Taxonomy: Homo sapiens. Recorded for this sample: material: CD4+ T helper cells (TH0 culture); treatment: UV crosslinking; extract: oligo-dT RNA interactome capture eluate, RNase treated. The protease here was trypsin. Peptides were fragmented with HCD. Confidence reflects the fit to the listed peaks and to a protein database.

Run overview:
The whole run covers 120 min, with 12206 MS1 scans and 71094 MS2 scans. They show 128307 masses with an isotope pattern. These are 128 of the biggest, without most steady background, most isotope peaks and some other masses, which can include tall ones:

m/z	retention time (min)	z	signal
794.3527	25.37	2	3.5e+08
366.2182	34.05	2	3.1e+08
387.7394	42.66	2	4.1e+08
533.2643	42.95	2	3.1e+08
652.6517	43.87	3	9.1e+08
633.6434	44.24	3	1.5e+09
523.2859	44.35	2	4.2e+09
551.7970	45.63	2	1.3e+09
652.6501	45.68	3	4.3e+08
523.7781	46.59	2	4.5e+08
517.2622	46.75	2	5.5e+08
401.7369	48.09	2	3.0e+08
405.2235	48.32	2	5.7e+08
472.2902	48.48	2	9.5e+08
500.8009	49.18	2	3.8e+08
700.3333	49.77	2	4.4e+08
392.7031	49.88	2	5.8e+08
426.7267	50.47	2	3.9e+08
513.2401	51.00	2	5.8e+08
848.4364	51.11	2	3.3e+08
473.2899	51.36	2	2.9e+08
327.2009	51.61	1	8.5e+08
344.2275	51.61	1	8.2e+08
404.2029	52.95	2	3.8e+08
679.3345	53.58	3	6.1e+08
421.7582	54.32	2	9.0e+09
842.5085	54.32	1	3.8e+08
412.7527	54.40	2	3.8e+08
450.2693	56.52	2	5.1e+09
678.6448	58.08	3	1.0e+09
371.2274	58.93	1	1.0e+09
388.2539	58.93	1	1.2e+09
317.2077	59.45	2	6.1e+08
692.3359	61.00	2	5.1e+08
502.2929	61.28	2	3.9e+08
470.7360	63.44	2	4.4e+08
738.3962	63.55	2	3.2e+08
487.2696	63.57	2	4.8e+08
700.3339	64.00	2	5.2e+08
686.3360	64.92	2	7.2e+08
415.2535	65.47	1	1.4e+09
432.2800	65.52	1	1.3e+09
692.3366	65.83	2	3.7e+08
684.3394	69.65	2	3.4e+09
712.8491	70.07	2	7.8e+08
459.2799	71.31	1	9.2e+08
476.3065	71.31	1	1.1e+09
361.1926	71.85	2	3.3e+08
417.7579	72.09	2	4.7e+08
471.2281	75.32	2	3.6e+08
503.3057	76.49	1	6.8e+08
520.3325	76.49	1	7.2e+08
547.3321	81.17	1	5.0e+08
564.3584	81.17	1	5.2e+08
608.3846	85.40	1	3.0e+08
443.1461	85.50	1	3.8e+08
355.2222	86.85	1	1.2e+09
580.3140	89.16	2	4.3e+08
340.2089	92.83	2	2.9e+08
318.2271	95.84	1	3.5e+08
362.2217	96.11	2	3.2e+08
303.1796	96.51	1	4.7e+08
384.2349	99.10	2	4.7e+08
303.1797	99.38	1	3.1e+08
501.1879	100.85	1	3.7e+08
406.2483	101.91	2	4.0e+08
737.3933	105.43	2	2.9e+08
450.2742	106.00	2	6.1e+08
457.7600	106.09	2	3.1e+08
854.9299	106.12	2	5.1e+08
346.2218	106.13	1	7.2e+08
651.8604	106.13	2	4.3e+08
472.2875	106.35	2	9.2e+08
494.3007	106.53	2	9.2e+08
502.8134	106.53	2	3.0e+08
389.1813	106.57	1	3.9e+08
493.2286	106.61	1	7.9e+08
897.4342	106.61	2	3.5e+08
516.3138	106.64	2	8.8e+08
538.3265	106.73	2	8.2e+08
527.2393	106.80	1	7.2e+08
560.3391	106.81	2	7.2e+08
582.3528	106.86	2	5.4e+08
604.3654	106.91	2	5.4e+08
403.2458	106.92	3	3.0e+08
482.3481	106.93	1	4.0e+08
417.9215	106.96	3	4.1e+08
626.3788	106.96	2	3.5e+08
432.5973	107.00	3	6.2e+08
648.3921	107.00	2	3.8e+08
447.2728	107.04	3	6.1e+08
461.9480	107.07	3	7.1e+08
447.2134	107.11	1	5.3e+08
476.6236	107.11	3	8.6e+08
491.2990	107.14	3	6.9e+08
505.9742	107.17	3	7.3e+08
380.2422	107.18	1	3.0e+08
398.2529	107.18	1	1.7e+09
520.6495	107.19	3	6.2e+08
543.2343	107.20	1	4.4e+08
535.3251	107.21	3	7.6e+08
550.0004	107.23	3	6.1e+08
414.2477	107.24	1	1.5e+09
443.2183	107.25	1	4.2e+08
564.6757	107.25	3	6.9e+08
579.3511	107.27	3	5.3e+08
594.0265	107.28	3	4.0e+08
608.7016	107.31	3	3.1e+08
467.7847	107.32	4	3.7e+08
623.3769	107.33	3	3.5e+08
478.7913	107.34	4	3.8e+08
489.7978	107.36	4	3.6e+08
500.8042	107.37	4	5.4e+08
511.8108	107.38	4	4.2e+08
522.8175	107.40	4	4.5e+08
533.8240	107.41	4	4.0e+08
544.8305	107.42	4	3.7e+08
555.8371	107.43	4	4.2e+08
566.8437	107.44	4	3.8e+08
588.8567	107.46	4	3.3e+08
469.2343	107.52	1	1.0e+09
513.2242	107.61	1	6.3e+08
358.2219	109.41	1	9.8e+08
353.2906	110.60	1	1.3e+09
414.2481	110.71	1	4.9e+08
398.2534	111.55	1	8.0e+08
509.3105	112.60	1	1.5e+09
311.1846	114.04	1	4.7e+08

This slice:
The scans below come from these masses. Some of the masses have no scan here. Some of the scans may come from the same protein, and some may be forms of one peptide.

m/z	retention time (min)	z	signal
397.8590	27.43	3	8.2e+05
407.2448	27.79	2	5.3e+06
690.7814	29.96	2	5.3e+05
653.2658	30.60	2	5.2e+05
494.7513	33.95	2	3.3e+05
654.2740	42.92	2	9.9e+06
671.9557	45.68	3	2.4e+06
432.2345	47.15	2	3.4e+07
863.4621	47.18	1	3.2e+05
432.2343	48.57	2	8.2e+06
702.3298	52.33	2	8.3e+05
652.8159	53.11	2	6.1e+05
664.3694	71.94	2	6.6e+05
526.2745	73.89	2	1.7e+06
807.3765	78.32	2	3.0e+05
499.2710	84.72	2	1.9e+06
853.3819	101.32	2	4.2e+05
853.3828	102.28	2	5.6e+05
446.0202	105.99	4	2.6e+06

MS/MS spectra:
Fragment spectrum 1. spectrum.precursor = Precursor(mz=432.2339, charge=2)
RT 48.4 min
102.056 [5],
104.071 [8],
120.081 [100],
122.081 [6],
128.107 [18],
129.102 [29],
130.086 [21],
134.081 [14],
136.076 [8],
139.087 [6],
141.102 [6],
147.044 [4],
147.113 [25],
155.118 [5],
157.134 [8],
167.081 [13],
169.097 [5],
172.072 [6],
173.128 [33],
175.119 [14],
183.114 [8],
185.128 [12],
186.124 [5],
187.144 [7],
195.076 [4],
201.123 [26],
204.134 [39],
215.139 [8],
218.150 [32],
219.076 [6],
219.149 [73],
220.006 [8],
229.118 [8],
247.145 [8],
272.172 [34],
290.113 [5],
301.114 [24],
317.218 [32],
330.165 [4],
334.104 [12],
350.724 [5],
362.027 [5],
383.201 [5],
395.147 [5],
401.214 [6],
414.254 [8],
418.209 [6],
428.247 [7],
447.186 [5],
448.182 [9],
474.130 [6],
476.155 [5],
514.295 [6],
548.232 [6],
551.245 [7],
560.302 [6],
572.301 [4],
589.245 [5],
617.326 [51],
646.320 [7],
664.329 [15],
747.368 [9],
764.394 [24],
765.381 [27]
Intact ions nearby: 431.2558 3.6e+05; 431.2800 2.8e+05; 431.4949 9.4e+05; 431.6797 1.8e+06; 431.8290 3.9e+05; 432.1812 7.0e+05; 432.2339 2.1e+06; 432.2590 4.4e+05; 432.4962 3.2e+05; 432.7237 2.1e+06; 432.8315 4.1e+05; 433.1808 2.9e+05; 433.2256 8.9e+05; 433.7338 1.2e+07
Top hit: VFGNE[+57.0215]IK
Certainty: 0.35
Close rivals: none of these, probability 0.65
Assignments: 120.081: imm. F; 129.102: y1-H2O; 130.086: y1-NH3; 147.113: y1; 219.149: a2; 247.145: b2; 418.209: b4; 428.247: y3-H2O; 560.302: y4; 617.326: y5; 747.368: y6-NH3; 764.394: y6

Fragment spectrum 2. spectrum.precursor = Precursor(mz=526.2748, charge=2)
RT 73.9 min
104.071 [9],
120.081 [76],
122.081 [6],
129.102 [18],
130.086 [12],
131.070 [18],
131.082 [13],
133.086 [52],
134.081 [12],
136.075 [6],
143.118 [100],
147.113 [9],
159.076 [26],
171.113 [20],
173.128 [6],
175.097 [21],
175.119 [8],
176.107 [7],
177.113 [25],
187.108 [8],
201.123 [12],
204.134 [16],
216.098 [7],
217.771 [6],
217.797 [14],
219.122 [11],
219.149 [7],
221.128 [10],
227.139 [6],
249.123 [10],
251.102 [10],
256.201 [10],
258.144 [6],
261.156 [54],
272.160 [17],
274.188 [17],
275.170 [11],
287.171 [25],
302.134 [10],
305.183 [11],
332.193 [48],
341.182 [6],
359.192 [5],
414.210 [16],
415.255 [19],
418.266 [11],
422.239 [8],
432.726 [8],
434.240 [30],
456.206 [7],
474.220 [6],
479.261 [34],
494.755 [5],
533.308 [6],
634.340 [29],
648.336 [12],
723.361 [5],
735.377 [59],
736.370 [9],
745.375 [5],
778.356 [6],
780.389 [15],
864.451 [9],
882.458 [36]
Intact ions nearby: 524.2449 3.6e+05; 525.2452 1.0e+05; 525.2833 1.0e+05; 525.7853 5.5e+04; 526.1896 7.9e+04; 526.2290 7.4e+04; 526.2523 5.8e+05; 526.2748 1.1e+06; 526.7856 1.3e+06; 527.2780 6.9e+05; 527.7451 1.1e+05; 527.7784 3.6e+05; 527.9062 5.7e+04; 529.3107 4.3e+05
Top hit: TGISDVFAKN
Certainty: 0.99
Assignments: 120.081: imm. F; 131.082: a2; 159.076: b2; 258.144: internal GIS; 261.156: y2; 272.160: b3; 302.134: internal SDV; 332.193: y3; 341.182: b4-H2O; 359.192: b4; 456.206: b5-H2O; 474.220: b5; 479.261: y4; 780.389: y7

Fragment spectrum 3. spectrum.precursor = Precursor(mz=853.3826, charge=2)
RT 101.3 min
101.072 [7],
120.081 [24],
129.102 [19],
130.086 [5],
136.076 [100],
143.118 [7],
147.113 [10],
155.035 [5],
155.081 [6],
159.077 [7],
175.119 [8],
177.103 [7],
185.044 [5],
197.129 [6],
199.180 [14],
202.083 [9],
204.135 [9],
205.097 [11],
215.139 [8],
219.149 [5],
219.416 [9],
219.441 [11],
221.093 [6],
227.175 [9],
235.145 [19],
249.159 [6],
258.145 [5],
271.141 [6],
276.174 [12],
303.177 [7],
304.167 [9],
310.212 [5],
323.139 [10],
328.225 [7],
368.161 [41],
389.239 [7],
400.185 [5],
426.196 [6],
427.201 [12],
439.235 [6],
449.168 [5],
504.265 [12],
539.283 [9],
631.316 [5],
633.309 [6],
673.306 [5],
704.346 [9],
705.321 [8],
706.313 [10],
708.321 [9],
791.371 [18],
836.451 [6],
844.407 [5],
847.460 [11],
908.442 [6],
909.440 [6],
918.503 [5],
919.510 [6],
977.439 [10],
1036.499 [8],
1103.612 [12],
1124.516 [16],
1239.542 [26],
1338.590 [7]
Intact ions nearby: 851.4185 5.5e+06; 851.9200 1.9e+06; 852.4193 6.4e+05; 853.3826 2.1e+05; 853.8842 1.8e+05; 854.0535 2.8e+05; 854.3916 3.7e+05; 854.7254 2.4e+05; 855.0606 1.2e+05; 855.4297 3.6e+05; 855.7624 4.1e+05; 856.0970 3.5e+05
Top hit: FGYVDFE[+57.0215]SAEDLEK
Certainty: 0.90
Assignments: 120.081: imm. F; 129.102: y1-H2O; 130.086: y1-NH3; 136.076: imm. Y; 147.113: y1; 159.077: internal SA; 177.103: a2; 205.097: b2; 221.093: internal GY; 258.145: y2-H2O; 368.161: b3; 389.239: y3; 449.168: internal DFE[+57.0215]; 504.265: y4; 633.309: y5; 704.346: y6; 791.371: y7; 977.439: y8; 1124.516: y9; 1239.542: y10; 1338.590: y11

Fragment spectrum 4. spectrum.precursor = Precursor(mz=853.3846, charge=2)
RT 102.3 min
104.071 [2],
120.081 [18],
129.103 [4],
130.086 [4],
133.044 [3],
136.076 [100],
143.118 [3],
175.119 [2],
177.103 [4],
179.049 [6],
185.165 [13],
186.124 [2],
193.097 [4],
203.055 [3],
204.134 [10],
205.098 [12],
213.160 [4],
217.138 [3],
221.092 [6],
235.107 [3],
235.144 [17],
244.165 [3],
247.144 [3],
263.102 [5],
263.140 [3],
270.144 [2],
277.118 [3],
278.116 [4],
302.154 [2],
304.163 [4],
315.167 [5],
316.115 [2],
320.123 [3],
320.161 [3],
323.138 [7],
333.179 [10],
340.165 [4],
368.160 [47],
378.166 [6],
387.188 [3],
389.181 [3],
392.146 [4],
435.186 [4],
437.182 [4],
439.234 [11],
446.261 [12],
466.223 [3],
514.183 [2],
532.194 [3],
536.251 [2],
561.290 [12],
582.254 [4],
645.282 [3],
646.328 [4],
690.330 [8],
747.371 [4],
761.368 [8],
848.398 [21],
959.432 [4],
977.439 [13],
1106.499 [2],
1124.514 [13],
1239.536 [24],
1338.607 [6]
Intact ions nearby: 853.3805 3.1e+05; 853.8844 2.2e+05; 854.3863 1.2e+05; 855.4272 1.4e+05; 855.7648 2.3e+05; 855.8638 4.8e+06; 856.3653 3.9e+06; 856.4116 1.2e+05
The same precursor as scan 3. A modification may sit on another residue here, which would move the fragments between the two sites. Recurring here: that scan's b2, b3, y8, y9, y10 and y11.
Top hit: FGYVDFESAEDLE[+57.0215]K
Certainty: 0.70
Close rivals: FGYVDFESAEDLEK[+57.0215], probability 0.05; none of these, probability 0.25
Assignments, taking the likeliest candidate: 120.081: imm. F; 129.103: y1-H2O; 130.086: y1-NH3; 136.076: imm. Y; 177.103: a2; 193.097: internal GY-CO; 205.098: b2; 221.092: internal GY; 235.107: internal DF-CO; 235.144: internal YV-CO; 263.102: internal DF; 263.140: internal YV; 277.118: internal FE; 315.167: y2-H2O; 316.115: internal AED; 320.161: internal GYV; 333.179: y2; 340.165: a3; 368.160: b3; 378.166: internal YVD; 392.146: internal DFE; 435.186: internal GYVD; 446.261: y3; 561.290: y4; 582.254: b5; 690.330: y5; 761.368: y6; 848.398: y7; 959.432: y8-H2O; 977.439: y8; 1106.499: y9-H2O; 1124.514: y9; 1239.536: y10; 1338.607: y11

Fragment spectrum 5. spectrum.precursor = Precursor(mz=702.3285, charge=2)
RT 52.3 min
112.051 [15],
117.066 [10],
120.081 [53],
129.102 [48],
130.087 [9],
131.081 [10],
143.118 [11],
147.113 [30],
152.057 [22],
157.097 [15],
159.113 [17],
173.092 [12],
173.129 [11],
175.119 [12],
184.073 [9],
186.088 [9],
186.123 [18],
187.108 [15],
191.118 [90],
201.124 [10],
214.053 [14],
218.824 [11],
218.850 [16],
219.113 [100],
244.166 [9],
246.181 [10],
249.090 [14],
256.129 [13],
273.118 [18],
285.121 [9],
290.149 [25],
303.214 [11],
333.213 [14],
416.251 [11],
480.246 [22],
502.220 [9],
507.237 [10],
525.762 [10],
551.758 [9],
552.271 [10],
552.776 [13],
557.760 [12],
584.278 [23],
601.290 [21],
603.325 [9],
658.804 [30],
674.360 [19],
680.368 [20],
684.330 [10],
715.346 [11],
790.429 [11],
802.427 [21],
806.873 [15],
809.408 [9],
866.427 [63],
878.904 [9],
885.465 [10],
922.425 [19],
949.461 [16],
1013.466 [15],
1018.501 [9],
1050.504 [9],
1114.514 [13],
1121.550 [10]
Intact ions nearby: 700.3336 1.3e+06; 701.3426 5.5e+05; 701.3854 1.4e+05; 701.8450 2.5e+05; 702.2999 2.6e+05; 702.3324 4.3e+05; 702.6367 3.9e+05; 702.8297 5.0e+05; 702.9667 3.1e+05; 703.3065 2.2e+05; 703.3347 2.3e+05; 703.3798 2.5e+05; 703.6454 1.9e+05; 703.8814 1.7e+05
Top hit: AFATM[+15.9949]GETVM[+15.9949]SVK
Certainty: 0.99
Assignments: 120.081: imm. F; 129.102: y1-H2O; 130.087: y1-NH3; 147.113: y1; 159.113: internal SV-CO; 173.092: internal AT; 173.129: internal TV-CO; 187.108: internal SV; 191.118: a2; 201.124: internal TV; 219.113: b2; 246.181: y2; 249.090: internal TM[+15.9949]; 290.149: b3; 333.213: y3; 416.251: y4-CH4SO; 480.246: y4; 507.237: y9^2; 525.762: y10-CH4SO^2; 557.760: y10^2; 584.278: y11-H2O^2; 680.368: y6; 802.427: y8-CH4SO; 809.408: y7; 866.427: y8; 949.461: y9-CH4SO; 1013.466: y9; 1114.514: y10; 1121.550: y11-CH4SO

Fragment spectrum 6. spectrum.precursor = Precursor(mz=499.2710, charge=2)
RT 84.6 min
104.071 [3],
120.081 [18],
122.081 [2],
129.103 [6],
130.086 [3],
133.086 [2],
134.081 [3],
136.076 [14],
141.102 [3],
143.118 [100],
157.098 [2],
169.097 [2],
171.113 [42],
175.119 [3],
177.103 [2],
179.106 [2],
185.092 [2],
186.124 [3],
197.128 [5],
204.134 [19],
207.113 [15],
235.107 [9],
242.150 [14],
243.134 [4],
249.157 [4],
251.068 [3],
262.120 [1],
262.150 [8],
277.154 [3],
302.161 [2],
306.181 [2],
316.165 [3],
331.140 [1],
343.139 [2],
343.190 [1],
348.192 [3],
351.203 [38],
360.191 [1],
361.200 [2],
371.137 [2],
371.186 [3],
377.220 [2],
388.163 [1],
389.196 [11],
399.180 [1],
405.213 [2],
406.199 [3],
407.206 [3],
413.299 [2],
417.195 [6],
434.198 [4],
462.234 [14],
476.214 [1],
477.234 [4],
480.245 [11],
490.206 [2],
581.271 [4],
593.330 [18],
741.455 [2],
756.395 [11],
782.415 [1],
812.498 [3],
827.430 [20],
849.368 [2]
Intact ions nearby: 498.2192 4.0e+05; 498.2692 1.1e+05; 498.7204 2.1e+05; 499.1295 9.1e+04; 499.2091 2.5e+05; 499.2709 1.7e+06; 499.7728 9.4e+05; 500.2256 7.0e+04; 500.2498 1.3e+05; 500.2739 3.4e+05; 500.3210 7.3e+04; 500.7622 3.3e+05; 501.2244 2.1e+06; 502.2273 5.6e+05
Top hit: not identified

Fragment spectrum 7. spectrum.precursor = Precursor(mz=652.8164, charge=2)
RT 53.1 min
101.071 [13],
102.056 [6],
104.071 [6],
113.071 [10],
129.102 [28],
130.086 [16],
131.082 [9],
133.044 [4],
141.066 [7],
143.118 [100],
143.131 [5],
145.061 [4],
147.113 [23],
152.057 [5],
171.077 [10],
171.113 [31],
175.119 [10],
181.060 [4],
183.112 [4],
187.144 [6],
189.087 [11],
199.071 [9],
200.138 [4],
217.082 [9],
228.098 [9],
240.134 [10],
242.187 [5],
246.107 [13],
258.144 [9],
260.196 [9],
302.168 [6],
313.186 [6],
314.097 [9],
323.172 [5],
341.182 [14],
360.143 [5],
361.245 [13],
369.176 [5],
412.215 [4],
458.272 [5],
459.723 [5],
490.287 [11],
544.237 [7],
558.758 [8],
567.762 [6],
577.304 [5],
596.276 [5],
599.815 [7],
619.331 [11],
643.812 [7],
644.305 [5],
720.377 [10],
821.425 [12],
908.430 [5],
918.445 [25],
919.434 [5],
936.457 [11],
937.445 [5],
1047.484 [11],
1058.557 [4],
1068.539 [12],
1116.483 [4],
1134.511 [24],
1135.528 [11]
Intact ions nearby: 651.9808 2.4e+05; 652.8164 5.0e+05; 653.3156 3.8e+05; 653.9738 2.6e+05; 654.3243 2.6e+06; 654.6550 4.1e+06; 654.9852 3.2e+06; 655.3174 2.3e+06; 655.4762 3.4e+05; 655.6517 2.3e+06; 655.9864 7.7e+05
Top hit: GLSED[-18.0106]TTEETLK
Certainty: 0.75
Close rivals: GLSE[-18.0106]DTTEETLK, probability 0.10; none of these, probability 0.15
Assignments, taking the likeliest candidate: 102.056: imm. E; 129.102: y1-H2O; 130.086: y1-NH3; 143.118: a2; 147.113: y1; 171.077: internal D[-18.0106]T-CO; 171.113: b2; 181.060: internal D[-18.0106]T-H2O; 189.087: internal SE-CO; 199.071: internal D[-18.0106]T; 217.082: internal SE; 240.134: b3-H2O; 242.187: y2-H2O; 258.144: b3; 260.196: y2; 314.097: internal SED[-18.0106]; 361.245: y3; 369.176: b4-H2O; 459.723: y8^2; 490.287: y4; 558.758: y10-H2O^2; 567.762: y10^2; 619.331: y5; 643.812: p-H2O^2; 644.305: p-NH3^2; 720.377: y6; 821.425: y7; 918.445: y8; 1047.484: y9; 1134.511: y10

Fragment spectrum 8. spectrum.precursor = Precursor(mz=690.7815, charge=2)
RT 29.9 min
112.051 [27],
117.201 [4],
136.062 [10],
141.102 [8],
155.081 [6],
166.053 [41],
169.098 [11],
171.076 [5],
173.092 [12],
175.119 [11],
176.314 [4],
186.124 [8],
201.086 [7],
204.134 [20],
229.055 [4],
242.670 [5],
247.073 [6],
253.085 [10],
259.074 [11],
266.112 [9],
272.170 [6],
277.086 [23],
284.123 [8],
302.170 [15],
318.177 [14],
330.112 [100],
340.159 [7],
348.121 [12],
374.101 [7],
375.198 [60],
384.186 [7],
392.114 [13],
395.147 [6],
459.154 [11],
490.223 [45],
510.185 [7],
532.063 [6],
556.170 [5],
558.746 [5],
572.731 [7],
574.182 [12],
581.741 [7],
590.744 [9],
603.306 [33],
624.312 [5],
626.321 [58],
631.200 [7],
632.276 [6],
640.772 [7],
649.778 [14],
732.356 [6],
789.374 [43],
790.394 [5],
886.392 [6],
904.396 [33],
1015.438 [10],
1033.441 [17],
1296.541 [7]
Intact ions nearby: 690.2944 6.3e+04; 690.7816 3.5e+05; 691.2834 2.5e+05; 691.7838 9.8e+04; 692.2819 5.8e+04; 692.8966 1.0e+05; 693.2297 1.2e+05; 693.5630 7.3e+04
Top hit: not identified

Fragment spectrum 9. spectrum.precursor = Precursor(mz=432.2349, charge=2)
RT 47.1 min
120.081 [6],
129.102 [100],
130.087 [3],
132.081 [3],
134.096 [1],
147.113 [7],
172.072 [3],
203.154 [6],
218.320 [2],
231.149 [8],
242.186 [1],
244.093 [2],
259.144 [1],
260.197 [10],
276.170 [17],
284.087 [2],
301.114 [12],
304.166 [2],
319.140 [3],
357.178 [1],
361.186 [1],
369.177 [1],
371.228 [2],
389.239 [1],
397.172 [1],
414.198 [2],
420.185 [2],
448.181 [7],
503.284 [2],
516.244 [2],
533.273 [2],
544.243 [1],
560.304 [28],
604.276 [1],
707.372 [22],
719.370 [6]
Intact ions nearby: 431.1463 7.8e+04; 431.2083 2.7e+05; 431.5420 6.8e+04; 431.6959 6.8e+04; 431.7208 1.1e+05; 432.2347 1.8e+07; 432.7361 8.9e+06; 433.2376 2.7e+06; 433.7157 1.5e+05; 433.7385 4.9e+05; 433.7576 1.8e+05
Top hit: [+57.0215]-VFGNEIK
Certainty: 0.90
Assignments: 120.081: imm. F; 129.102: a1; 130.087: y1-NH3; 147.113: y1; 172.072: internal GN; 242.186: y2-H2O; 244.093: internal NE; 260.197: y2; 276.170: a2; 301.114: internal GNE; 304.166: b2; 319.140: internal FGN; 357.178: internal NEI; 361.186: b3; 371.228: y3-H2O; 389.239: y3; 414.198: internal GNEI; 448.181: internal FGNE; 503.284: y4; 560.304: y5; 604.276: b5; 707.372: y6

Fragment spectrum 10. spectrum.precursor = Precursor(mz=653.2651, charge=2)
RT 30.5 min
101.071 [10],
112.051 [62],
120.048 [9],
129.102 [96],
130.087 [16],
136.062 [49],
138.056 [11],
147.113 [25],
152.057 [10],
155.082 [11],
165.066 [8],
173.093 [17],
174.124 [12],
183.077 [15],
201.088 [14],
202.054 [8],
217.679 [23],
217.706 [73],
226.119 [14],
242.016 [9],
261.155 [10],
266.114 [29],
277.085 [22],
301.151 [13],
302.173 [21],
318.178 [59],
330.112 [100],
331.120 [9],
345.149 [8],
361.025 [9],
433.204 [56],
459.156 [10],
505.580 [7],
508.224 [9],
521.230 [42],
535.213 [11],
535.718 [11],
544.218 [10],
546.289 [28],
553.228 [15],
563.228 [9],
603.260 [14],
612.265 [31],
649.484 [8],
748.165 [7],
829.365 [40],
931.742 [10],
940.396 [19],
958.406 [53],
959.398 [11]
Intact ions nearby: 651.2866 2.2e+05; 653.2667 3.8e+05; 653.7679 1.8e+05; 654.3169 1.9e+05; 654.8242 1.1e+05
Top hit: EAM[+15.9949]ED[-18.0106]GEIDGNK
Certainty: 0.70
Close rivals: EAM[+15.9949]EDGE[-18.0106]IDGNK, probability 0.20
Assignments, taking the likeliest candidate: 129.102: y1-H2O; 130.087: y1-NH3; 147.113: y1; 173.093: a2; 183.077: b2-H2O; 201.088: b2; 261.155: y2; 277.085: internal M[+15.9949]E; 301.151: y3-NH3; 318.178: y3; 330.112: b3-H2O; 433.204: y4; 459.156: b4-H2O; 521.230: y10-CH4SO^2; 544.218: y10-H2O^2; 546.289: y5; 553.228: y10^2; 829.365: y8; 940.396: y9-H2O; 958.406: y9

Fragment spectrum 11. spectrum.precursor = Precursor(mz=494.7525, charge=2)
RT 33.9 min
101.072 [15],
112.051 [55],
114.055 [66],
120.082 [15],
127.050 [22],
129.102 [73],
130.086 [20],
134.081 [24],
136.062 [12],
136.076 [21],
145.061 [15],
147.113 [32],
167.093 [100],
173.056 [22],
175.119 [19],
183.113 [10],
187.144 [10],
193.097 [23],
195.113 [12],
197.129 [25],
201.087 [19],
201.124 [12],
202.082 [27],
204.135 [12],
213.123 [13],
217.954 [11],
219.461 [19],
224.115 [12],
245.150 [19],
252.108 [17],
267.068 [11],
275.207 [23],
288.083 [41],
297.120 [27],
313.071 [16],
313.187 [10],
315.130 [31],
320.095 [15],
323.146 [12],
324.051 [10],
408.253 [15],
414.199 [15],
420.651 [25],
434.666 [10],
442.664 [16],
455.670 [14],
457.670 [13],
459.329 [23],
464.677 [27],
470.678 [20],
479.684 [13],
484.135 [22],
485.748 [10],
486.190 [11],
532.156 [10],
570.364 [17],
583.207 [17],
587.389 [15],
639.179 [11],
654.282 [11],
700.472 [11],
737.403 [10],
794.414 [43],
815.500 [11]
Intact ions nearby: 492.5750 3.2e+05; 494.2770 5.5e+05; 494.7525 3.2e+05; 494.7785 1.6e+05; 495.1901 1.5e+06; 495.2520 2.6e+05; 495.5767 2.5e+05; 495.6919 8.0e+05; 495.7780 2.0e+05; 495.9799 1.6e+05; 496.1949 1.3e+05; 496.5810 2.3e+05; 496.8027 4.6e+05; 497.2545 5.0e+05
Top hit: H[+57.0215]GAISSGFR
Certainty: 0.40
Close rivals: [+57.0215]-HGAISSGFR, probability 0.05; none of these, probability 0.55
Assignments, taking the likeliest candidate: 120.082: imm. F; 167.093: a1; 175.119: y1; 224.115: a2; 252.108: b2; 323.146: b3; 485.748: p-H2O^2; 737.403: y7; 794.414: y8

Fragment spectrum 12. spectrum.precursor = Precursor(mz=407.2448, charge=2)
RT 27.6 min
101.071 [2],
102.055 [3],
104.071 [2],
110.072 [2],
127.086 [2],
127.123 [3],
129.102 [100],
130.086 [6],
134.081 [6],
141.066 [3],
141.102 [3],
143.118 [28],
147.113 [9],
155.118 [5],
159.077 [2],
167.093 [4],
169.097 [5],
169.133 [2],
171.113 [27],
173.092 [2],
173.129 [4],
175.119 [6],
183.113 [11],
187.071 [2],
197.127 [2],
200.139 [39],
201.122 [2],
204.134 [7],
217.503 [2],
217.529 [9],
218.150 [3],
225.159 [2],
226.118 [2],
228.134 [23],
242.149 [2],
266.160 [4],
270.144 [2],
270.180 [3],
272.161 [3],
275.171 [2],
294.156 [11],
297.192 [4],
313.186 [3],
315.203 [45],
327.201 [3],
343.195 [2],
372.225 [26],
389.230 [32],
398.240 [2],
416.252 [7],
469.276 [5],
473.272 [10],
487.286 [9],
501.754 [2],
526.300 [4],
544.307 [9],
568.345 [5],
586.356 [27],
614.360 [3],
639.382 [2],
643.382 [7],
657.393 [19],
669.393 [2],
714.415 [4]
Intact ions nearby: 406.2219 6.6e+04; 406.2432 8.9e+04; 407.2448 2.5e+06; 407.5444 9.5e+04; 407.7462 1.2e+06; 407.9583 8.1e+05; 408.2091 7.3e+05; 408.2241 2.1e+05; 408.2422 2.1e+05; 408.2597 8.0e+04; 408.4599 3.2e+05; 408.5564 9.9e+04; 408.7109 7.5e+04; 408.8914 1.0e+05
Top hit: [+57.0215]-VAVATPAK
Certainty: 0.70
Close rivals: none of these, probability 0.30
Assignments: 129.102: a1; 130.086: y1-NH3; 141.102: internal PA-CO; 143.118: internal AV-CO; 147.113: y1; 169.097: internal PA; 171.113: internal AV; 173.092: internal AT; 200.139: a2; 201.122: y2-NH3; 218.150: y2; 228.134: b2; 242.149: internal AVA; 270.144: internal ATP; 272.161: internal VAT; 297.192: y3-H2O; 315.203: y3; 327.201: b3; 343.195: internal AVAT; 398.240: b4; 416.252: y4; 469.276: y5-H2O; 487.286: y5; 568.345: y6-H2O; 586.356: y6; 639.382: y7-H2O; 657.393: y7

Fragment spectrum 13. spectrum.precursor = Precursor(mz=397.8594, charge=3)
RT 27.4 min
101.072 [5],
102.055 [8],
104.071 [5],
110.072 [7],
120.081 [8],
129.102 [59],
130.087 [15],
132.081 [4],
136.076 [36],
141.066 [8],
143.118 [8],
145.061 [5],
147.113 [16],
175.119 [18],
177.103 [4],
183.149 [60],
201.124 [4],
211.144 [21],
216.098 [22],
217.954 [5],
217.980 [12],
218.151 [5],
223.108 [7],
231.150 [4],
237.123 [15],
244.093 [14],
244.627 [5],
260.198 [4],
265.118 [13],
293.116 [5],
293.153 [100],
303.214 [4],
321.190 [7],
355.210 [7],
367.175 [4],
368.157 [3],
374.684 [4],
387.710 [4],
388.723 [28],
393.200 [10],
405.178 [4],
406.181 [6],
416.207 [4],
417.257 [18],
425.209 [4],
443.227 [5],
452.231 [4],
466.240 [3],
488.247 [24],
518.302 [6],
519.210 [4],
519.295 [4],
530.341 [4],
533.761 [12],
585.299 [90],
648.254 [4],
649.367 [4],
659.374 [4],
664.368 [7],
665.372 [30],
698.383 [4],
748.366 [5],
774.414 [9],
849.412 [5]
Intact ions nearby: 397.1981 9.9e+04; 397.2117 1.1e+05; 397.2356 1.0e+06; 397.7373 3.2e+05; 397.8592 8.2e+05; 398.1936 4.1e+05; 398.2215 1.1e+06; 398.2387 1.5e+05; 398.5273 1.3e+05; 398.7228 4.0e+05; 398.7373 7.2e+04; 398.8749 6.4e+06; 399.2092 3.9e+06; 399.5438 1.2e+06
Top hit: [+57.0215]-DAVTYTEHAK
Certainty: 0.50
Close rivals: D[+57.0215]AVTYTEHAK, probability 0.20; none of these, probability 0.30
Assignments, taking the likeliest candidate: 102.055: imm. E; 110.072: imm. H; 129.102: y1-H2O; 130.087: y1-NH3; 136.076: imm. Y; 145.061: a1; 147.113: y1; 201.124: y2-NH3; 216.098: a2; 218.151: y2; 237.123: internal TY-CO; 244.093: b2; 265.118: internal TY; 293.153: y5^2; 355.210: y3; 368.157: internal TEH; 374.684: y6^2; 416.207: y7-H2O^2; 425.209: y7^2; 466.240: y4-H2O; 585.299: y5; 748.366: y6; 849.412: y7

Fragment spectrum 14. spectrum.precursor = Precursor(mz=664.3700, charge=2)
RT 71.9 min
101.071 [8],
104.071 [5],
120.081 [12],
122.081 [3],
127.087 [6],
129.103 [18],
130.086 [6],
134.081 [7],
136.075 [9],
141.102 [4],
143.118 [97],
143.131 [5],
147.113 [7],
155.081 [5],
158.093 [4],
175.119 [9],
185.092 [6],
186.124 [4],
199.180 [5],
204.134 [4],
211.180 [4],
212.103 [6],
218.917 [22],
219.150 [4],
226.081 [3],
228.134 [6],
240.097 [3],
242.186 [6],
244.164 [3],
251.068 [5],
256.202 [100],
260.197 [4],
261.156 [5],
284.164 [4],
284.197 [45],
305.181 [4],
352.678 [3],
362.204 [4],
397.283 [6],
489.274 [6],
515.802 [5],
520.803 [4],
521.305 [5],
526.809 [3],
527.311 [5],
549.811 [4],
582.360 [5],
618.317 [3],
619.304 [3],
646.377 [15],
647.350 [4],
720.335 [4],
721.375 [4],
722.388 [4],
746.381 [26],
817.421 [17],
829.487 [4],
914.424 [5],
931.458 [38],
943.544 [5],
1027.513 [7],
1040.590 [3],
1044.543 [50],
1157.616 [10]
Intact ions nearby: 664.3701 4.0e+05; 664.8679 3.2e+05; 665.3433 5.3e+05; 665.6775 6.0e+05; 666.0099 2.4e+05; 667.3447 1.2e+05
Top hit: [+57.0215]-ILLNAGAEINSR
Certainty: 0.80
Close rivals: none of these, probability 0.20
Assignments: 143.118: a1; 158.093: y1-NH3; 175.119: y1; 228.134: internal LN; 256.202: a2; 284.197: b2; 397.283: b3; 489.274: y4; 582.360: b5; 618.317: y5; 746.381: y7; 817.421: y8; 914.424: y9-NH3; 931.458: y9; 1027.513: y10-NH3; 1044.543: y10; 1157.616: y11

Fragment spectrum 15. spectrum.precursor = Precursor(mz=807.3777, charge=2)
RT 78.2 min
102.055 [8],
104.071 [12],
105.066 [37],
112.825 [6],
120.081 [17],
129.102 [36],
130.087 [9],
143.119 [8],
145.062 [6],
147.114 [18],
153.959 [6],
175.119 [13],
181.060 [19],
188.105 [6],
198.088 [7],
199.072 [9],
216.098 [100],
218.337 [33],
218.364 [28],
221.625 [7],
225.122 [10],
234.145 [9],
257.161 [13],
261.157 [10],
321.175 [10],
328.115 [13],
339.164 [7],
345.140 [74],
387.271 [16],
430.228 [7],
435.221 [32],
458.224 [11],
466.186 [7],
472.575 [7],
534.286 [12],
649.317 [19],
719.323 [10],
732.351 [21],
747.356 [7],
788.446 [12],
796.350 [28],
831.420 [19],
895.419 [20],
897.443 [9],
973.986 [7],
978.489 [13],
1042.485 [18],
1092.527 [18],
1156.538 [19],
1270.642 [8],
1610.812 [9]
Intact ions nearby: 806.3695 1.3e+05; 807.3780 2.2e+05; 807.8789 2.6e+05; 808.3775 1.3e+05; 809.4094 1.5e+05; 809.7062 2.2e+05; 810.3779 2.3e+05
Top hit: SQELNFVM[+15.9949]DVNSSK
Certainty: 0.99
Assignments: 102.055: imm. E; 120.081: imm. F; 129.102: y1-H2O; 130.087: y1-NH3; 147.114: y1; 188.105: a2; 198.088: b2-H2O; 199.072: b2-NH3; 216.098: b2; 234.145: y2; 321.175: y3; 328.115: b3-NH3; 345.140: b3; 430.228: a4; 435.221: y4; 458.224: b4; 534.286: y5; 649.317: y6; 732.351: y7-CH4SO; 796.350: y7; 831.420: y8-CH4SO; 895.419: y8; 978.489: y9-CH4SO; 1042.485: y9; 1092.527: y10-CH4SO; 1156.538: y10

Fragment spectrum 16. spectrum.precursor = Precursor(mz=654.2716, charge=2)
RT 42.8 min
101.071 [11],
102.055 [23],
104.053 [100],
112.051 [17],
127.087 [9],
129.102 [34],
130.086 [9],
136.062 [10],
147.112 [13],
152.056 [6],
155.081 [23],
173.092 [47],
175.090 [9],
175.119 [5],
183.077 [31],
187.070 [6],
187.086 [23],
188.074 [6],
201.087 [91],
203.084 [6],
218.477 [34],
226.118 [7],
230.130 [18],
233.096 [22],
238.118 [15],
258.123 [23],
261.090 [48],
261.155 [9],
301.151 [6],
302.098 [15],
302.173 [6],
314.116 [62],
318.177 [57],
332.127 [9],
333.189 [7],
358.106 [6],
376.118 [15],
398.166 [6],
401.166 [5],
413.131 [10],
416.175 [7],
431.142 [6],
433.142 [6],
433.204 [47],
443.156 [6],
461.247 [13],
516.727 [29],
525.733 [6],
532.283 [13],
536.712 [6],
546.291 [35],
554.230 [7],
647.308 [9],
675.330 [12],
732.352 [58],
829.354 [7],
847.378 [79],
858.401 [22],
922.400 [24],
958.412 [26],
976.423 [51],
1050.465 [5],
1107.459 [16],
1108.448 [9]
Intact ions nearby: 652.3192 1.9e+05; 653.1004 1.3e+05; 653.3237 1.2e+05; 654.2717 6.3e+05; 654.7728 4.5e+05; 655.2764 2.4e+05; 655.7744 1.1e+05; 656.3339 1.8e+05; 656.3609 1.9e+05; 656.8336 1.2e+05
Top hit: EAMEDGEIDGNK
Certainty: 0.99
Assignments: 102.055: a1; 104.053: imm. M; 129.102: y1-H2O; 130.086: y1-NH3; 147.112: y1; 173.092: a2; 175.090: internal AM-CO; 183.077: b2-H2O; 187.070: internal GE; 201.087: b2; 203.084: internal AM; 233.096: internal ME-CO; 261.090: internal ME; 261.155: y2; 301.151: y3-NH3; 302.098: internal EDG; 314.116: b3-H2O; 318.177: y3; 332.127: b3; 358.106: internal MED-H2O; 376.118: internal MED; 416.175: y4-NH3; 431.142: internal EDGE; 433.142: internal MEDG; 433.204: y4; 443.156: b4-H2O; 546.291: y5; 554.230: y10^2; 675.330: y6; 732.352: y7; 847.378: y8; 958.412: y9-H2O; 976.423: y9; 1107.459: y10

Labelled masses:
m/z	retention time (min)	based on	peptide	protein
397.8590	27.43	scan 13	[+57.0215]-DAVTYTEHAK (uncertain)	H4C1, if the peptide is right
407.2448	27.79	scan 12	[+57.0215]-VAVATPAK (uncertain)	NCL, if the peptide is right
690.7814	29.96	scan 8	no label	-
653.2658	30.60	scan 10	EAM[+15.9949]ED[-18.0106]GEIDGNK (site uncertain)	NCL
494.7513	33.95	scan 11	H[+57.0215]GAISSGFR (only a guess)	TNRC6A, if the peptide is right
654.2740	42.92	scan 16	EAMEDGEIDGNK	NCL
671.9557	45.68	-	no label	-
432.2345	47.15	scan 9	[+57.0215]-VFGNEIK	NCL
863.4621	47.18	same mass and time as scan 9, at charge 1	[+57.0215]-VFGNEIK	NCL
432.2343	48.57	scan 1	VFGNE[+57.0215]IK (only a guess)	NCL, if the peptide is right
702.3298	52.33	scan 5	AFATM[+15.9949]GETVM[+15.9949]SVK	TRNAU1AP
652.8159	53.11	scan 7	GLSED[-18.0106]TTEETLK (site uncertain)	NCL
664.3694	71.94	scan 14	[+57.0215]-ILLNAGAEINSR (uncertain)	ANKHD1 (or a close relative), if the peptide is right
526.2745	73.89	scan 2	TGISDVFAKN	NCL
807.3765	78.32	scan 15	SQELNFVM[+15.9949]DVNSSK	ANKHD1
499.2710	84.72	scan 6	no label	-
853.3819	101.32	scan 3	FGYVDFE[+57.0215]SAEDLEK	NCL
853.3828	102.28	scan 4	FGYVDFESAEDLE[+57.0215]K (uncertain)	NCL, if the peptide is right
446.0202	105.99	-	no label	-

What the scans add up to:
- Scans 2, 3, 7, 9, 10 and 16: 5 peptides of Nucleolin (NCL, P19338). These scans cover residues 325-334, 349-362, 371-377, 578-589 and 628-639 of its 710 residues. Scans 1, 4 and 12 may belong here too.